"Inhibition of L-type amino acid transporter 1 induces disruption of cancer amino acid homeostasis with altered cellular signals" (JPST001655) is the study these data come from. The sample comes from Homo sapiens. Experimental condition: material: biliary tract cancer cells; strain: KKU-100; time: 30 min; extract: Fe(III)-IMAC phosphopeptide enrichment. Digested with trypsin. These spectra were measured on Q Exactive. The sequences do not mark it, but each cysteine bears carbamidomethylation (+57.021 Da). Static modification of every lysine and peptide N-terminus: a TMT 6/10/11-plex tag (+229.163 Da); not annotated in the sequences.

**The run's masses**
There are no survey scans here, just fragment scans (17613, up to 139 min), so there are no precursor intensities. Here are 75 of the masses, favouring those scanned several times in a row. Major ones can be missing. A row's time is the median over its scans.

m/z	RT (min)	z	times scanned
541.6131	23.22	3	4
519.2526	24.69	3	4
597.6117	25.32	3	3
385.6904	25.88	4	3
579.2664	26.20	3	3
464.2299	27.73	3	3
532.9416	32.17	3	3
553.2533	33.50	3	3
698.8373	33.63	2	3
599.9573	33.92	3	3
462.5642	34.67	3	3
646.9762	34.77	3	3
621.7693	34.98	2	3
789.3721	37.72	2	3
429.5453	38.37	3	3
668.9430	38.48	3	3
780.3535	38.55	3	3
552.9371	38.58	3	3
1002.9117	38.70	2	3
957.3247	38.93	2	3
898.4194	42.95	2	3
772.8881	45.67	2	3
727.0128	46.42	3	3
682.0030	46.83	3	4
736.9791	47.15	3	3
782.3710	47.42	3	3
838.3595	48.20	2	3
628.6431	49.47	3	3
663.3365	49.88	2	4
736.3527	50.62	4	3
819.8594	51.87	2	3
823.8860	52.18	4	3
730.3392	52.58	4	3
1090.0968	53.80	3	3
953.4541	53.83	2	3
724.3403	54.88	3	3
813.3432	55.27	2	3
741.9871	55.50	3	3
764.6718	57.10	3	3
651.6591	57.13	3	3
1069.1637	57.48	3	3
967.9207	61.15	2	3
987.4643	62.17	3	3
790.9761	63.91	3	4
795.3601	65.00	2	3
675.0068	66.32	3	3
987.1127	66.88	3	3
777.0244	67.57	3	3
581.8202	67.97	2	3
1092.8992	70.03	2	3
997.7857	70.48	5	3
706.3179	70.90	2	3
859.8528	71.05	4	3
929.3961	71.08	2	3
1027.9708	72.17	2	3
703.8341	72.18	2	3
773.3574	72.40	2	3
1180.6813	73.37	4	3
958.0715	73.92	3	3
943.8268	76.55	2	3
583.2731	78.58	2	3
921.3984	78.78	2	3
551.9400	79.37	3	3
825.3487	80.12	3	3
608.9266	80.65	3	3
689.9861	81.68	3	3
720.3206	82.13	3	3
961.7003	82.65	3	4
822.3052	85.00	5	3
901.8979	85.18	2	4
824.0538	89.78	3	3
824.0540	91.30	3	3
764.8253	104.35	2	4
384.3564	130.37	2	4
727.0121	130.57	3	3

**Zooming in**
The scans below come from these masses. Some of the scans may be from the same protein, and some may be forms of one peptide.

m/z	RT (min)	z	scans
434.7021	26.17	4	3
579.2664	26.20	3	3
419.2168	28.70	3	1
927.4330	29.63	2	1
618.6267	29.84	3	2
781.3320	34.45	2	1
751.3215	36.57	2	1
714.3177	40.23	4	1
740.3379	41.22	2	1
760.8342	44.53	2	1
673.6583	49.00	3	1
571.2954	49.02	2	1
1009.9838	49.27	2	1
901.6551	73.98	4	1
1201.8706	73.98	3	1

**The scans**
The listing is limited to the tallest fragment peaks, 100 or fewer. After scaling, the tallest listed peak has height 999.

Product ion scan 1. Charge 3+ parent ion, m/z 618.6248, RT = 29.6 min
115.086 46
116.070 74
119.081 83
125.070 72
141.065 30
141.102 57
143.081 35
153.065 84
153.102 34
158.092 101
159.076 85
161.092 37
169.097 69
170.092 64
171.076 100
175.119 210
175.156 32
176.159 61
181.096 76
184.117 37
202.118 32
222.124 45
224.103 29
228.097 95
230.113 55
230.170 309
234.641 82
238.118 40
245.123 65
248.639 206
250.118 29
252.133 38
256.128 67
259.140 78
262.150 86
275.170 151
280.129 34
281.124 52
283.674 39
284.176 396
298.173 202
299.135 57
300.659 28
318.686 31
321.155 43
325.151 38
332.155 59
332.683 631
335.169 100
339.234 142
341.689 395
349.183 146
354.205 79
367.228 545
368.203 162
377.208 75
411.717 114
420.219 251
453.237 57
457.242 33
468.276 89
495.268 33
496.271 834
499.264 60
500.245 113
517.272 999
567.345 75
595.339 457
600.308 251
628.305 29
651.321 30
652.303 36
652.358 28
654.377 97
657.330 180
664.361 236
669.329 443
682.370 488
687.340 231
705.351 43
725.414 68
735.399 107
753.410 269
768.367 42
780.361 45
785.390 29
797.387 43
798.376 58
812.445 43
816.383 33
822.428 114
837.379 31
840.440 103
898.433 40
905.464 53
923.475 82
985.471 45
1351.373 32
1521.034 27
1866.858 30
Best match: HEVSASTQST[+79.9663]PASSR (0.65); else HEVSAST[+79.9663]QSTPASSR (0.20); else HEVSAS[+79.9663]TQSTPASSR (0.10)
Too few site-determining ions to place the modification firmly.
From: Spectrin beta chain, non-erythrocytic 1 (SPTBN1, Q01082)
Fragment annotation (first sequence):
- y1+, 175.119
- y2+, 262.150
- y3+, 349.183
- y4+, 420.219
- y5+, 517.272
- y5++, 259.140
- b1+, 367.228
- b1++, 184.117
- b2+, 496.271
- b2++, 248.639
- b3+, 595.339
- b3++, 298.173
- b4+, 682.370
- b4++, 341.689
- b5+, 753.410
- b5++, 377.208
- b6+, 840.440
- y1-NH3+, 158.092
- y2-NH3+, 245.123
- y3-NH3+, 332.155
- y5-H2O+, 499.264
- y5-NH3+, 500.245
- y6-H3PO4+, 600.308
- y6-H3PO4++, 300.659
- y7-H3PO4+, 687.340
- b4-H2O+, 664.361
- b4-H2O++, 332.683
- b5-H2O+, 735.399
- b5-H2O++, 368.203
- b6-H2O+, 822.428
- b6-H2O++, 411.717
- b7-H2O+, 923.475
- a1+, 339.234
- a2+, 468.276
- a3+, 567.345
- a4+, 654.377
- a5+, 725.414
- a6+, 812.445
- SA-H2O internal, 141.065
- PA-CO internal, 141.102
- SA internal, 159.076
- PA internal, 169.097
- TQ-CO internal, 202.118
- TQ internal, 230.113
- PAS-H2O internal, 238.118
- PAS internal, 256.128
- tag ion, 230.170

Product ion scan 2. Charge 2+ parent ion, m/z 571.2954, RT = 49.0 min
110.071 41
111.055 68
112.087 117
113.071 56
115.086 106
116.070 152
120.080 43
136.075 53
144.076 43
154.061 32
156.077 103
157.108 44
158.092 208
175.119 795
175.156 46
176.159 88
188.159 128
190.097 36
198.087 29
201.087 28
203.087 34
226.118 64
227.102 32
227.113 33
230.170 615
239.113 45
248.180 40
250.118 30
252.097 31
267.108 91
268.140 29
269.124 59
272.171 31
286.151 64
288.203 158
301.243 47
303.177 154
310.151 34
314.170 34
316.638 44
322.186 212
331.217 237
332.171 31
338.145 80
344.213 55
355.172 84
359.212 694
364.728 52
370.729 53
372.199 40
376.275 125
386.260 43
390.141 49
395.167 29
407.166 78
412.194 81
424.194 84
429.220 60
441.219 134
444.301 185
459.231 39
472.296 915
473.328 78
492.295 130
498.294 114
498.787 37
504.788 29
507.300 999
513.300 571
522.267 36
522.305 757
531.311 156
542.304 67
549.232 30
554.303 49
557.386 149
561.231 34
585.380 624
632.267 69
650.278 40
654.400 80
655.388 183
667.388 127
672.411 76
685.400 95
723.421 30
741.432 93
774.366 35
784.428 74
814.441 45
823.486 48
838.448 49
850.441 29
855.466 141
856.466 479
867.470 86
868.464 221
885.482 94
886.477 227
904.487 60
Best match: ELLSS[+79.9663]QR (0.98)
From: SH3 and PX domain-containing protein 2B (SH3PXD2B, A1X283)
Fragment annotation:
- y1+, 175.119
- y2+, 303.177
- b1+, 359.212
- b2+, 472.296
- b3+, 585.380
- b4+, 672.411
- y1-H2O+, 157.108
- y1-NH3+, 158.092
- y2-NH3+, 286.151
- y3-H3PO4+, 372.199
- y4-H3PO4+, 459.231
- y6-H3PO4+, 685.400
- b4-H2O+, 654.400
- b5-H3PO4+, 741.432
- a1+, 331.217
- a2+, 444.301
- a3+, 557.386
- parent-H3PO4++, 522.305
- R-NH3 immonium, 112.087
- tag ion, 230.170

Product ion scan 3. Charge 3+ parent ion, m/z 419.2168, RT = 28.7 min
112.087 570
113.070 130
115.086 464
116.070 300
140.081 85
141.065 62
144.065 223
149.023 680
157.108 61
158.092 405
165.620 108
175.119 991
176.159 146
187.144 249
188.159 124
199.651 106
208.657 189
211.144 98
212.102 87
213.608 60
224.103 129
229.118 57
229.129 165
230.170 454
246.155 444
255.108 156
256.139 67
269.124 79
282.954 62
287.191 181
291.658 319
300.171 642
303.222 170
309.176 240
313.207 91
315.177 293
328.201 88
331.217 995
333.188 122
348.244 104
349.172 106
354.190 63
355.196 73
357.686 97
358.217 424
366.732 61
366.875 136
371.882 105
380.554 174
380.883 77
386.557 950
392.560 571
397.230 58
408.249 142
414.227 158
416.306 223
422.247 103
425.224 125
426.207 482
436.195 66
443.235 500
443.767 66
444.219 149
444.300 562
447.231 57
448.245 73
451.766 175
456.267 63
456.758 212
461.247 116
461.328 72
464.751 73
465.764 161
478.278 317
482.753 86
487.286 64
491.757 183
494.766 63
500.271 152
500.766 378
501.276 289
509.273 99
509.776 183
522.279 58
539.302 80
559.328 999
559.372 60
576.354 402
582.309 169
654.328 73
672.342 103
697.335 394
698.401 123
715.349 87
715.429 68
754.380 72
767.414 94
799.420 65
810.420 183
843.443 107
Best match: TIDRQS[+79.9663]AR (0.99)
From: Dynamin-binding protein (DNMBP, Q6XZF7)
Fragment annotation:
- y1+, 175.119
- y2+, 246.155
- b1+, 331.217
- b2+, 444.300
- b3+, 559.328
- b4+, 715.429
- b4++, 358.217
- b5++, 422.247
- y1-H2O+, 157.108
- y1-NH3+, 158.092
- y2-NH3+, 229.129
- y3-H3PO4+, 315.177
- y4-H3PO4+, 443.235
- y5-H3PO4++, 300.171
- y6-H3PO4++, 357.686
- y7-H3PO4++, 414.227
- b4-NH3+, 698.401
- b6-H3PO4++, 456.758
- a1+, 303.222
- a2+, 416.306
- parent-H3PO4+++, 386.557
- R-NH3 immonium, 112.087
- tag ion, 230.170

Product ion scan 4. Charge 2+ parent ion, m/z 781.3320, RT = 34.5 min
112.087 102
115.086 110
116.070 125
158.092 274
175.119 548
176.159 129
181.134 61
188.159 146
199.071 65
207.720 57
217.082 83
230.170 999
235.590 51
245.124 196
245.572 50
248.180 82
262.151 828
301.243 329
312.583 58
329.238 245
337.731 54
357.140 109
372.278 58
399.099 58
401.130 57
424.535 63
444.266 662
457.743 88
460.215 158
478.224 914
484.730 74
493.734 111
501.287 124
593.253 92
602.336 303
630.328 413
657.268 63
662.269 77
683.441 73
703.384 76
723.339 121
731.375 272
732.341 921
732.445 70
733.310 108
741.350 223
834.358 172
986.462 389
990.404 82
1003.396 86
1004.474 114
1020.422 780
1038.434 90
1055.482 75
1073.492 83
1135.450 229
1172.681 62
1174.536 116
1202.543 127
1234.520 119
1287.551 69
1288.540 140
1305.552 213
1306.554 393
Best match: VDGETAS[+79.9663]DSESR (0.98)
From: Phosphatidate cytidylyltransferase 2 (CDS2, O95674)
Fragment annotation:
- y1+, 175.119
- y2+, 262.151
- y4+, 478.224
- y5+, 593.253
- b1+, 329.238
- b2+, 444.266
- b3+, 501.287
- b4+, 630.328
- b5+, 731.375
- y1-NH3+, 158.092
- y2-NH3+, 245.124
- y4-H2O+, 460.215
- y6-H3PO4+, 662.269
- y7-H3PO4+, 733.310
- y8-H3PO4+, 834.358
- y10-H3PO4+, 1020.422
- y11-H3PO4+, 1135.450
- b8-H3PO4+, 986.462
- b9-H3PO4+, 1073.492
- b10-H3PO4+, 1202.543
- a1+, 301.243
- a4+, 602.336
- a5+, 703.384
- parent-H3PO4++, 732.341
- SE-H2O internal, 199.071
- SE internal, 217.082
- R-NH3 immonium, 112.087
- tag ion, 230.170

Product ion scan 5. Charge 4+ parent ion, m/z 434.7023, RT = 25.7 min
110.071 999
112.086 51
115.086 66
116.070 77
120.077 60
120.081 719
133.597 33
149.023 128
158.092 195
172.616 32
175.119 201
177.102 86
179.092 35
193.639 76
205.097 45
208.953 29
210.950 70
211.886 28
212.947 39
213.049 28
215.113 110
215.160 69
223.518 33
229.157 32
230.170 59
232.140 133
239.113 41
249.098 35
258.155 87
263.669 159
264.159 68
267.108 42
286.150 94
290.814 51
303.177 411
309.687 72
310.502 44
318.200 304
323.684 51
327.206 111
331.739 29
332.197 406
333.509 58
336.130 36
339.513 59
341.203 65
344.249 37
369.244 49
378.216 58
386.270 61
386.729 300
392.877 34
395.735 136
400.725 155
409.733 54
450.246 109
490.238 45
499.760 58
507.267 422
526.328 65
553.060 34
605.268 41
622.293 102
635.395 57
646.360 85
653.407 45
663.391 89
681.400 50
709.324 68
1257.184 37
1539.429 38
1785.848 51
Best match: RASHHES[+79.9663]N[+0.9840]GFAGR (0.90)
From: Isoform 6 of Mitogen-activated protein kinase kinase kinase kinase 4 (MAP4K4, O95819-6)
Fragment annotation:
- y1+, 175.119
- y2+, 232.140
- y3+, 303.177
- y4+, 450.246
- y5+, 507.267
- y6+, 622.293
- b1+, 386.270
- b1++, 193.639
- b2++, 229.157
- b4+, 681.400
- b4++, 341.203
- b5++, 409.733
- y1-NH3+, 158.092
- y2-NH3+, 215.113
- y3-NH3+, 286.150
- y5-NH3+, 490.238
- y6-NH3+, 605.268
- b3-H2O+, 526.328
- b3-H2O++, 263.669
- b3-NH3++, 264.159
- b4-H2O+, 663.391
- b4-H2O++, 332.197
- b5-H2O++, 400.725
- a4+, 653.407
- GF-CO internal, 177.102
- GF internal, 205.097
- HE-CO internal, 239.113
- HE-H2O internal, 249.098
- HE internal, 267.108
- H immonium, 110.071
- R-NH3 immonium, 112.086
- F immonium, 120.081
- tag ion, 230.170

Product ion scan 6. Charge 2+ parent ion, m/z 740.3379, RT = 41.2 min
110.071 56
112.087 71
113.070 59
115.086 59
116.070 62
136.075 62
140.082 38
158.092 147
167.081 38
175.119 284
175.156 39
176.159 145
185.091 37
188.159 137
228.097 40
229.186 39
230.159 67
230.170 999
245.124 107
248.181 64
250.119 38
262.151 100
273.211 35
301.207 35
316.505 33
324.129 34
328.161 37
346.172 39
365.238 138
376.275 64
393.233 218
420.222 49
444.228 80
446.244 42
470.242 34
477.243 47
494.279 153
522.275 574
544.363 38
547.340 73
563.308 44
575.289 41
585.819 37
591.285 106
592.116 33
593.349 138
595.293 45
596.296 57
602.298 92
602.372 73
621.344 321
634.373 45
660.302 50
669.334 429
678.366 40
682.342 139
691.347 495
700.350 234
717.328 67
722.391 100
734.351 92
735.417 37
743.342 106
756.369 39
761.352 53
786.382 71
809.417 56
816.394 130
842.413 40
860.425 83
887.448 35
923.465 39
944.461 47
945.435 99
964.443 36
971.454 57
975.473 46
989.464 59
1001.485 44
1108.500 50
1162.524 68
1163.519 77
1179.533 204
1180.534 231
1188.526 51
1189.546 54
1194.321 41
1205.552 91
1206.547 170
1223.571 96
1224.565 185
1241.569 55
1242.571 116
Best match: YEVTS[+79.9663]GGGGTSR (0.98)
From: Desmoplakin (DSP, P15924)
Fragment annotation:
- y1+, 175.119
- y2+, 262.151
- y4+, 420.222
- y5+, 477.243
- y7+, 591.285
- b1+, 393.233
- b2+, 522.275
- b3+, 621.344
- b4+, 722.391
- y1-NH3+, 158.092
- y2-NH3+, 245.124
- y3-NH3+, 346.172
- y8-H3PO4+, 660.302
- y9-H3PO4+, 761.352
- y10-H3PO4+, 860.425
- y11-H3PO4+, 989.464
- a1+, 365.238
- a2+, 494.279
- a3+, 593.349
- parent-H3PO4++, 691.347
- R-NH3 immonium, 112.087
- Y immonium, 136.075
- tag ion, 230.170

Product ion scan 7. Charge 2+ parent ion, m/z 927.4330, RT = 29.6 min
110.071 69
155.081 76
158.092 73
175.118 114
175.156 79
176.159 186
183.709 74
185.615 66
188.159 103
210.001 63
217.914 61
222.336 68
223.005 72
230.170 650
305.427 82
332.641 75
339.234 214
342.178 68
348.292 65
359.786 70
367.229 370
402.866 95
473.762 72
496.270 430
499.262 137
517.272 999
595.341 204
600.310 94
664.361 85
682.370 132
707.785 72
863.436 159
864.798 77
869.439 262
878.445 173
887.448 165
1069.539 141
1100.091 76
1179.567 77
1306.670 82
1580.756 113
Best match: HEVSASTQST[+79.9663]PASSR (0.90)
From: Spectrin beta chain, non-erythrocytic 1 (SPTBN1, Q01082)
Fragment annotation:
- y1+, 175.118
- y5+, 517.272
- b1+, 367.229
- b2+, 496.270
- b3+, 595.341
- b4+, 682.370
- b8+, 1069.539
- y1-NH3+, 158.092
- y5-H2O+, 499.262
- y6-H3PO4+, 600.310
- b4-H2O+, 664.361
- a1+, 339.234
- parent-H3PO4++, 878.445
- H immonium, 110.071
- tag ion, 230.170

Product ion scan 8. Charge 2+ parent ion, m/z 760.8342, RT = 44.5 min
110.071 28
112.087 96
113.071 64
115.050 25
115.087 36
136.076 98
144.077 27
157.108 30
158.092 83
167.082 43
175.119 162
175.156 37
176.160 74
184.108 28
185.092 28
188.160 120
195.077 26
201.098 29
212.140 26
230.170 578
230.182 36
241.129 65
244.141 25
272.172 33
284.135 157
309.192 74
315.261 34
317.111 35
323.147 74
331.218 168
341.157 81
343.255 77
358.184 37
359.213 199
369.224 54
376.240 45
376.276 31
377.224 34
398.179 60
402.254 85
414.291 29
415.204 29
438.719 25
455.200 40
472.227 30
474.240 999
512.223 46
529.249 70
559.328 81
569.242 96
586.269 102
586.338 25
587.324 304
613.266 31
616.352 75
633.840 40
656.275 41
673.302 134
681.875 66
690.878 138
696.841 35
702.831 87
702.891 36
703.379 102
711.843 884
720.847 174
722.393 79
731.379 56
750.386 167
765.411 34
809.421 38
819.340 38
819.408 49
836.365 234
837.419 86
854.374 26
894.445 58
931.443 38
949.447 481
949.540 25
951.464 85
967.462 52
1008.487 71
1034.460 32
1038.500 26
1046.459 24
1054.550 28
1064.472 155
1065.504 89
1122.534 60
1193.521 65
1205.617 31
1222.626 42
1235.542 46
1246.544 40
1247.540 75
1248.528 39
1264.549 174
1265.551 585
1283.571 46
Best match: EDIYSGGGGGGS[+79.9663]R (0.99)
From: Heterogeneous nuclear ribonucleoprotein A0 (HNRNPA0, Q13151)
Fragment annotation:
- y1+, 175.119
- b1+, 359.213
- b2+, 474.240
- b3+, 587.324
- b4+, 750.386
- b5+, 837.419
- b6+, 894.445
- b7+, 951.464
- b8+, 1008.487
- b9+, 1065.504
- b10+, 1122.534
- y1-H2O+, 157.108
- y1-NH3+, 158.092
- y2-H3PO4+, 244.141
- y4-H3PO4+, 358.184
- y5-H3PO4+, 415.204
- y6-H3PO4+, 472.227
- y7-H3PO4+, 529.249
- y8-H3PO4+, 586.269
- y9-H3PO4+, 673.302
- y10-H3PO4+, 836.365
- y11-H3PO4+, 949.447
- y12-H3PO4+, 1064.472
- b5-H2O+, 819.408
- a1+, 331.218
- a3+, 559.328
- a4+, 722.393
- a5+, 809.421
- parent-H3PO4++, 711.843
- GG internal, 115.050
- R-NH3 immonium, 112.087
- Y immonium, 136.076
- tag ion, 230.170

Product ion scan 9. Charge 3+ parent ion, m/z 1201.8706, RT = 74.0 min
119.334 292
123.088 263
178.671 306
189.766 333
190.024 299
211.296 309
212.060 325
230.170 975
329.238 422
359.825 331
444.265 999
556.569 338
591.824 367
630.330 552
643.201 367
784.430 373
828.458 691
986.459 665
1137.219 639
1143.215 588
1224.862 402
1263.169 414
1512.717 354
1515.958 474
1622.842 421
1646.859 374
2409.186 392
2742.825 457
Best match: VDGET[+79.9663]ASDSESRAES[+79.9663]APLPVSADDTPEVLNR (0.10); else VDGETAS[+79.9663]DSESRAES[+79.9663]APLPVSADDTPEVLNR (0.10); else VDGET[+79.9663]ASDSES[+79.9663]RAESAPLPVSADDTPEVLNR (0.10); else VDGETAS[+79.9663]DSES[+79.9663]RAESAPLPVSADDTPEVLNR (0.05); else other (0.65)
Too few site-determining ions to place the modification firmly.
From: Phosphatidate cytidylyltransferase 2 (CDS2, O95674), if the peptide is right
Fragment annotation (first sequence):
- y7+, 828.458
- y15+, 1622.842
- b1+, 329.238
- b2+, 444.265
- b4+, 630.330
- b8-H3PO4+, 986.459
- tag ion, 230.170

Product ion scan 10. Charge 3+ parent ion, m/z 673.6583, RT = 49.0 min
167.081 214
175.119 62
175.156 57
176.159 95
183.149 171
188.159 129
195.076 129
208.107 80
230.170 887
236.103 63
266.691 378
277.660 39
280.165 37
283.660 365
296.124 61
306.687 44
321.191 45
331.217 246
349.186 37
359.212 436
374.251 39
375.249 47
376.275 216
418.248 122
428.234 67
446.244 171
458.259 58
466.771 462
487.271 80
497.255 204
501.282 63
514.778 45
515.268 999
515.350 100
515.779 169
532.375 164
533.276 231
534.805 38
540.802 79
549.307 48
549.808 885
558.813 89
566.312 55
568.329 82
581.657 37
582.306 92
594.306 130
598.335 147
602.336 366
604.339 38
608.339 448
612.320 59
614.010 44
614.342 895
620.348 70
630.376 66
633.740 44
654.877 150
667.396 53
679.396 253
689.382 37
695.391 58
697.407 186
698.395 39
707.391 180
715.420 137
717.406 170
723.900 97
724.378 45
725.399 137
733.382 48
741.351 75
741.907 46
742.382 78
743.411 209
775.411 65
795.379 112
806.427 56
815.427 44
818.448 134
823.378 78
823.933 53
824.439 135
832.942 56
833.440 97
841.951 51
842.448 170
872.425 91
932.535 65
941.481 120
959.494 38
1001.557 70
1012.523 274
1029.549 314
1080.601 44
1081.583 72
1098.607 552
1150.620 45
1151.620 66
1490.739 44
Best match: ESS[+79.9663]PIPS[+79.9663]PTSDRK (0.98)
From: Spectrin beta chain, non-erythrocytic 1 (SPTBN1, Q01082)
Fragment annotation:
- y1+, 376.275
- y2+, 532.375
- y2++, 266.691
- y5++, 418.248
- y6+, 932.535
- y6++, 466.771
- b1+, 359.212
- b2+, 446.244
- b5+, 823.378
- y2-NH3+, 515.350
- y3-NH3+, 630.376
- y4-NH3+, 717.406
- y5-NH3+, 818.448
- y6-NH3++, 458.259
- y7-H3PO4+, 1001.557
- y7-H3PO4++, 501.282
- y8-H3PO4+, 1098.607
- y8-H3PO4++, 549.808
- y10-H3PO4++, 654.877
- b2-H2O+, 428.234
- b3-H3PO4+, 515.268
- b4-H3PO4+, 612.320
- b5-H3PO4+, 725.399
- a1+, 331.217
- a5+, 795.379
- tag ion, 230.170

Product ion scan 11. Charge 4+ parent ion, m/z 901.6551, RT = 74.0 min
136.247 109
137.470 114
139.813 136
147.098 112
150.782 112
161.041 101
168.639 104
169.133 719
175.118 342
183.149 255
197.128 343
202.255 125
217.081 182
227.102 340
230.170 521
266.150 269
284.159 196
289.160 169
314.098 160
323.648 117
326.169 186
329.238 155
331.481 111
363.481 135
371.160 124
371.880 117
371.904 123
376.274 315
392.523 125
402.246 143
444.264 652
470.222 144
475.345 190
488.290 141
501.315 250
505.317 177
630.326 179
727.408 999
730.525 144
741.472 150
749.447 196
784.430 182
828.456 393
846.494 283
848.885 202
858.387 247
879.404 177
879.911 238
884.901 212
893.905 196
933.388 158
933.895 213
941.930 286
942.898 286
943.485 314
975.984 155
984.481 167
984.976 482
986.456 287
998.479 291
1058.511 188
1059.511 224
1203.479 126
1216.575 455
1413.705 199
Best match: VDGET[+79.9663]ASDSESRAES[+79.9663]APLPVSADDTPEVLNR (0.25); else VDGET[+79.9663]ASDSES[+79.9663]RAESAPLPVSADDTPEVLNR (0.20); else VDGET[+79.9663]ASDS[+79.9663]ESRAESAPLPVSADDTPEVLNR (0.15); else VDGETAS[+79.9663]DSESRAES[+79.9663]APLPVSADDTPEVLNR (0.05); else other (0.35)
Too few site-determining ions to place the modification firmly.
From: Phosphatidate cytidylyltransferase 2 (CDS2, O95674), if the peptide is right
Fragment annotation (first sequence):
- y1+, 175.118
- y2+, 289.160
- y3+, 402.246
- y4+, 501.315
- y6+, 727.408
- y7+, 828.456
- y8+, 943.485
- y9+, 1058.511
- y11+, 1216.575
- b1+, 329.238
- b2+, 444.264
- b4+, 630.326
- b8-H3PO4+, 986.456
- PVS-H2O internal, 266.150
- PVS internal, 284.159
- PEV internal, 326.169
- PVSAD internal, 470.222
- tag ion, 230.170
- y9+ 13C, 1059.511

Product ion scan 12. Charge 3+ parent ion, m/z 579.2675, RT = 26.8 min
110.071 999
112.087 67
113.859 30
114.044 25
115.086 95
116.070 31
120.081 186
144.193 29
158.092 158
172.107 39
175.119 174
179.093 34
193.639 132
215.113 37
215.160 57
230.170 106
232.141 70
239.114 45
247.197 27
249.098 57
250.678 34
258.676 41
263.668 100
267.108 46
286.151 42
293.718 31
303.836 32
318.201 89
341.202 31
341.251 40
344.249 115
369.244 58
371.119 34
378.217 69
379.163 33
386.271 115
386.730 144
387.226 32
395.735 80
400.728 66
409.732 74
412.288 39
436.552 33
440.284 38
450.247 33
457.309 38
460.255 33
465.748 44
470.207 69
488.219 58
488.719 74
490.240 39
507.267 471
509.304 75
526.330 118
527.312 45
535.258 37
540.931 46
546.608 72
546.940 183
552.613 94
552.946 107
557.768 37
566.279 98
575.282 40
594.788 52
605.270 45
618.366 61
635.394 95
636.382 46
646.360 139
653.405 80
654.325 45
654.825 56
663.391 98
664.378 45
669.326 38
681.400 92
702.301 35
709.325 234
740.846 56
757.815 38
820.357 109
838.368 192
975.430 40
The same neutral mass as scan 5, in a different charge state. Shared peaks include scan 5's b1++, b4+, b4++, b5++, y1+, y2+, y4+ and y5+.
Best match: RASHHES[+79.9663]N[+0.9840]GFAGR (0.90)
From: Isoform 6 of Mitogen-activated protein kinase kinase kinase kinase 4 (MAP4K4, O95819-6)
Fragment annotation:
- y1+, 175.119
- y2+, 232.141
- y4+, 450.247
- y5+, 507.267
- b1+, 386.271
- b1++, 193.639
- b2+, 457.309
- b4+, 681.400
- b4++, 341.202
- b5++, 409.732
- y1-NH3+, 158.092
- y2-NH3+, 215.113
- y3-NH3+, 286.151
- y5-NH3+, 490.240
- y6-NH3+, 605.270
- y8-H3PO4+, 820.357
- b2-NH3+, 440.284
- b3-H2O+, 526.330
- b3-NH3+, 527.312
- b3-H2O++, 263.668
- b4-H2O+, 663.391
- b4-NH3+, 664.378
- b5-H2O++, 400.728
- b8-H3PO4++, 566.279
- b9-H3PO4++, 594.788
- a4+, 653.405
- parent-H3PO4+++, 546.608
- HE-CO internal, 239.114
- HE-H2O internal, 249.098
- HE internal, 267.108
- H immonium, 110.071
- R-NH3 immonium, 112.087
- F immonium, 120.081
- tag ion, 230.170

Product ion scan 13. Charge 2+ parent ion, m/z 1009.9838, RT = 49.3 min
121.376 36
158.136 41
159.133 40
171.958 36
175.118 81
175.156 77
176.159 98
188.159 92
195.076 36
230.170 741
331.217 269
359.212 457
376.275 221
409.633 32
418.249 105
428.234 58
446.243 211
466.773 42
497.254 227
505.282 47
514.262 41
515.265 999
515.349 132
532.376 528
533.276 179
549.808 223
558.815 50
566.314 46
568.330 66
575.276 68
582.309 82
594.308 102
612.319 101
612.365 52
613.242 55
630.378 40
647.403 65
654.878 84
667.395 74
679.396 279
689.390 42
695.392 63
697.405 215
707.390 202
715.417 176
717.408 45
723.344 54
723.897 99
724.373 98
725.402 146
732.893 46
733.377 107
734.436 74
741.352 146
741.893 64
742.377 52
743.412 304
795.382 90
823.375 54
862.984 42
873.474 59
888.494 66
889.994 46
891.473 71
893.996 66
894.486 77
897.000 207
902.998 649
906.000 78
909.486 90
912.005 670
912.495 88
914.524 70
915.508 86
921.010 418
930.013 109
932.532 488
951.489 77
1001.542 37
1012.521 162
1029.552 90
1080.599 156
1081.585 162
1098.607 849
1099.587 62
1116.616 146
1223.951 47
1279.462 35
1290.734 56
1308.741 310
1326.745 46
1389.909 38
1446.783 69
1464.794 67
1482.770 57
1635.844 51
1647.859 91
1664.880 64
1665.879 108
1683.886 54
The same neutral mass as scan 10, at another charge and at about the same time. The peaks in common include that scan's b1+, b2+, b5+, y1+, y2+, y6+ and y6++.
Best match: ESS[+79.9663]PIPS[+79.9663]PTSDRK (0.99)
From: Spectrin beta chain, non-erythrocytic 1 (SPTBN1, Q01082)
Fragment annotation:
- y1+, 376.275
- y2+, 532.376
- y3+, 647.403
- y4+, 734.436
- y6+, 932.532
- y6++, 466.773
- b1+, 359.212
- b2+, 446.243
- b3+, 613.242
- b5+, 823.375
- y2-NH3+, 515.349
- y3-NH3+, 630.378
- y4-NH3+, 717.408
- y6-H2O+, 914.524
- y6-NH3+, 915.508
- y8-H3PO4+, 1098.607
- y8-H3PO4++, 549.808
- y10-H3PO4+, 1308.741
- y10-H3PO4++, 654.878
- b2-H2O+, 428.234
- b3-H3PO4+, 515.265
- b4-H3PO4+, 612.319
- b5-H3PO4+, 725.402
- a1+, 331.217
- a2+, 418.249
- a5+, 795.382
- tag ion, 230.170

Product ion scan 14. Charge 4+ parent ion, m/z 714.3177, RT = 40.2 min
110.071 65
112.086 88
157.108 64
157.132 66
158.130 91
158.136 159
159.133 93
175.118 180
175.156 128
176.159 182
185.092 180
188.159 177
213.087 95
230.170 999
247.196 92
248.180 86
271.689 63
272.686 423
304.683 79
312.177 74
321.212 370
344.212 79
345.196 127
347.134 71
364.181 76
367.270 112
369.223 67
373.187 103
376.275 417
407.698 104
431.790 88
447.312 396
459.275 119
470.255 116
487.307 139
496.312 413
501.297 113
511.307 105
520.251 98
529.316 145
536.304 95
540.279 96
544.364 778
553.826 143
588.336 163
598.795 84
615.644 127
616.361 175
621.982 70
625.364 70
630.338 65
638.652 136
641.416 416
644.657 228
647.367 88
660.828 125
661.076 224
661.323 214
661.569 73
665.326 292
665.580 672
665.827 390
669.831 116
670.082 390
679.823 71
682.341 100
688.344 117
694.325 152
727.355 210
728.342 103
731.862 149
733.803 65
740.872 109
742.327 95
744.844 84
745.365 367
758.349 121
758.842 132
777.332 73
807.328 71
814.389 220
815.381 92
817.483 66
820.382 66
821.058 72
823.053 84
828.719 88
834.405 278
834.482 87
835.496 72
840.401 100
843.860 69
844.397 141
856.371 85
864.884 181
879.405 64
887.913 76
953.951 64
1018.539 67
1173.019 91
Best match: RRQSSDS[+79.9663]CS[+79.9663]EEPDSTTPPAK selected as M+1 (0.25); else RRQSS[+79.9663]DSCS[+79.9663]EEPDSTTPPAK selected as M+1 (0.15); else RRQSS[+79.9663]DS[+79.9663]CSEEPDSTTPPAK selected as M+1 (0.15); else RRQS[+79.9663]SDSCS[+79.9663]EEPDSTTPPAK selected as M+1 (0.10); else other (0.35)
Too few site-determining ions to place the modification firmly.
From: Zinc finger protein 687 (ZNF687, Q8N1G0), if the peptide is right
Fragment annotation (first sequence):
- y1+, 376.275
- y2+, 447.312
- y3+, 544.364
- y3++, 272.686
- y4+, 641.416
- y4++, 321.212
- b2++, 271.689
- y13-H3PO4++, 815.381
- b11-H3PO4++, 807.328
- R-NH3 immonium, 112.086
- tag ion, 230.170

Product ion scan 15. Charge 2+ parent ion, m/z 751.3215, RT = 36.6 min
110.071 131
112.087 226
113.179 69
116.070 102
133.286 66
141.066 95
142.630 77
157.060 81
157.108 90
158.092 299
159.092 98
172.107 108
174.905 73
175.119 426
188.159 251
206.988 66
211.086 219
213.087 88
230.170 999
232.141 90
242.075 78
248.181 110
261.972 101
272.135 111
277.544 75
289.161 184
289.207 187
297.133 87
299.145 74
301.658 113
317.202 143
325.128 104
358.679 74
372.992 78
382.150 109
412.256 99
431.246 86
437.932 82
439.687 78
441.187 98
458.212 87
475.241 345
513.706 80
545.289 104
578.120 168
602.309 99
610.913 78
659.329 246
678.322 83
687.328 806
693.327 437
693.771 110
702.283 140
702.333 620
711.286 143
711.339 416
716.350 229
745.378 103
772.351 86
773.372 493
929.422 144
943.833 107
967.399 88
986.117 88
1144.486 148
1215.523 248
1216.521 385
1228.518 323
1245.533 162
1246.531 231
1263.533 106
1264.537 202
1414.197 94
Best match: SGGGGGGGGSS[+79.9663]WGGR (0.85); else SGGGGGGGGS[+79.9663]SWGGR (0.15)
Too few site-determining ions to place the modification firmly.
From: Heterogeneous nuclear ribonucleoprotein A0 (HNRNPA0, Q13151)
Fragment annotation (first sequence):
- y1+, 175.119
- y2+, 232.141
- y3+, 289.161
- y4+, 475.241
- b1+, 317.202
- b3+, 431.246
- b5+, 545.289
- b6+, 602.309
- b7+, 659.329
- b8+, 716.350
- b9+, 773.372
- y1-H2O+, 157.108
- y1-NH3+, 158.092
- y3-NH3+, 272.135
- y4-NH3+, 458.212
- b11-H3PO4+, 929.422
- a1+, 289.207
- a9+, 745.378
- parent-H3PO4++, 702.333
- R-NH3 immonium, 112.087
- W immonium, 159.092
- tag ion, 230.170

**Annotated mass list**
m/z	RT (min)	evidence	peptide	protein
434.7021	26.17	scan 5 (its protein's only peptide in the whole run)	RASHHES[+79.9663]N[+0.9840]GFAGR	MAP4K4 (rests on one peptide)
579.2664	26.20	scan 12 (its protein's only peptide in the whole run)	RASHHES[+79.9663]N[+0.9840]GFAGR	MAP4K4 (rests on one peptide)
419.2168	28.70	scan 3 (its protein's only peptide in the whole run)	TIDRQS[+79.9663]AR	DNMBP (rests on one peptide)
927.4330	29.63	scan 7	HEVSASTQST[+79.9663]PASSR	SPTBN1
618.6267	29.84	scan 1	HEVSASTQST[+79.9663]PASSR (site uncertain)	SPTBN1
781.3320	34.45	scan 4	VDGETAS[+79.9663]DSESR	CDS2
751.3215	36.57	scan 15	SGGGGGGGGSS[+79.9663]WGGR (site uncertain)	HNRNPA0
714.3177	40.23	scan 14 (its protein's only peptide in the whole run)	RRQSSDS[+79.9663]CS[+79.9663]EEPDSTTPPAK selected as M+1 (only a guess)	ZNF687, if the peptide is right (rests on one peptide)
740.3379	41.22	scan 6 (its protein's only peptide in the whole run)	YEVTS[+79.9663]GGGGTSR	DSP (rests on one peptide)
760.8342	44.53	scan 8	EDIYSGGGGGGS[+79.9663]R	HNRNPA0
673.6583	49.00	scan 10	ESS[+79.9663]PIPS[+79.9663]PTSDRK	SPTBN1
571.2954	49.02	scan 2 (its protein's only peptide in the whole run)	ELLSS[+79.9663]QR	SH3PXD2B (rests on one peptide)
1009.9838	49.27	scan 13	ESS[+79.9663]PIPS[+79.9663]PTSDRK	SPTBN1
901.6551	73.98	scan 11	VDGET[+79.9663]ASDSESRAES[+79.9663]APLPVSADDTPEVLNR (only a guess)	CDS2, if the peptide is right
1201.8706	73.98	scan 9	VDGET[+79.9663]ASDSESRAES[+79.9663]APLPVSADDTPEVLNR (only a guess)	CDS2, if the peptide is right

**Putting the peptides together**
- Scans 1, 7, 10 and 13: 2 peptides of Spectrin beta chain, non-erythrocytic 1 (SPTBN1, Q01082). These scans cover residues 2163-2175 and 2311-2325 of its 2364 residues.
- Scans 8 and 15: 2 peptides of Heterogeneous nuclear ribonucleoprotein A0 (HNRNPA0, Q13151). These scans cover residues 177-189 and 270-284 of its 305 residues.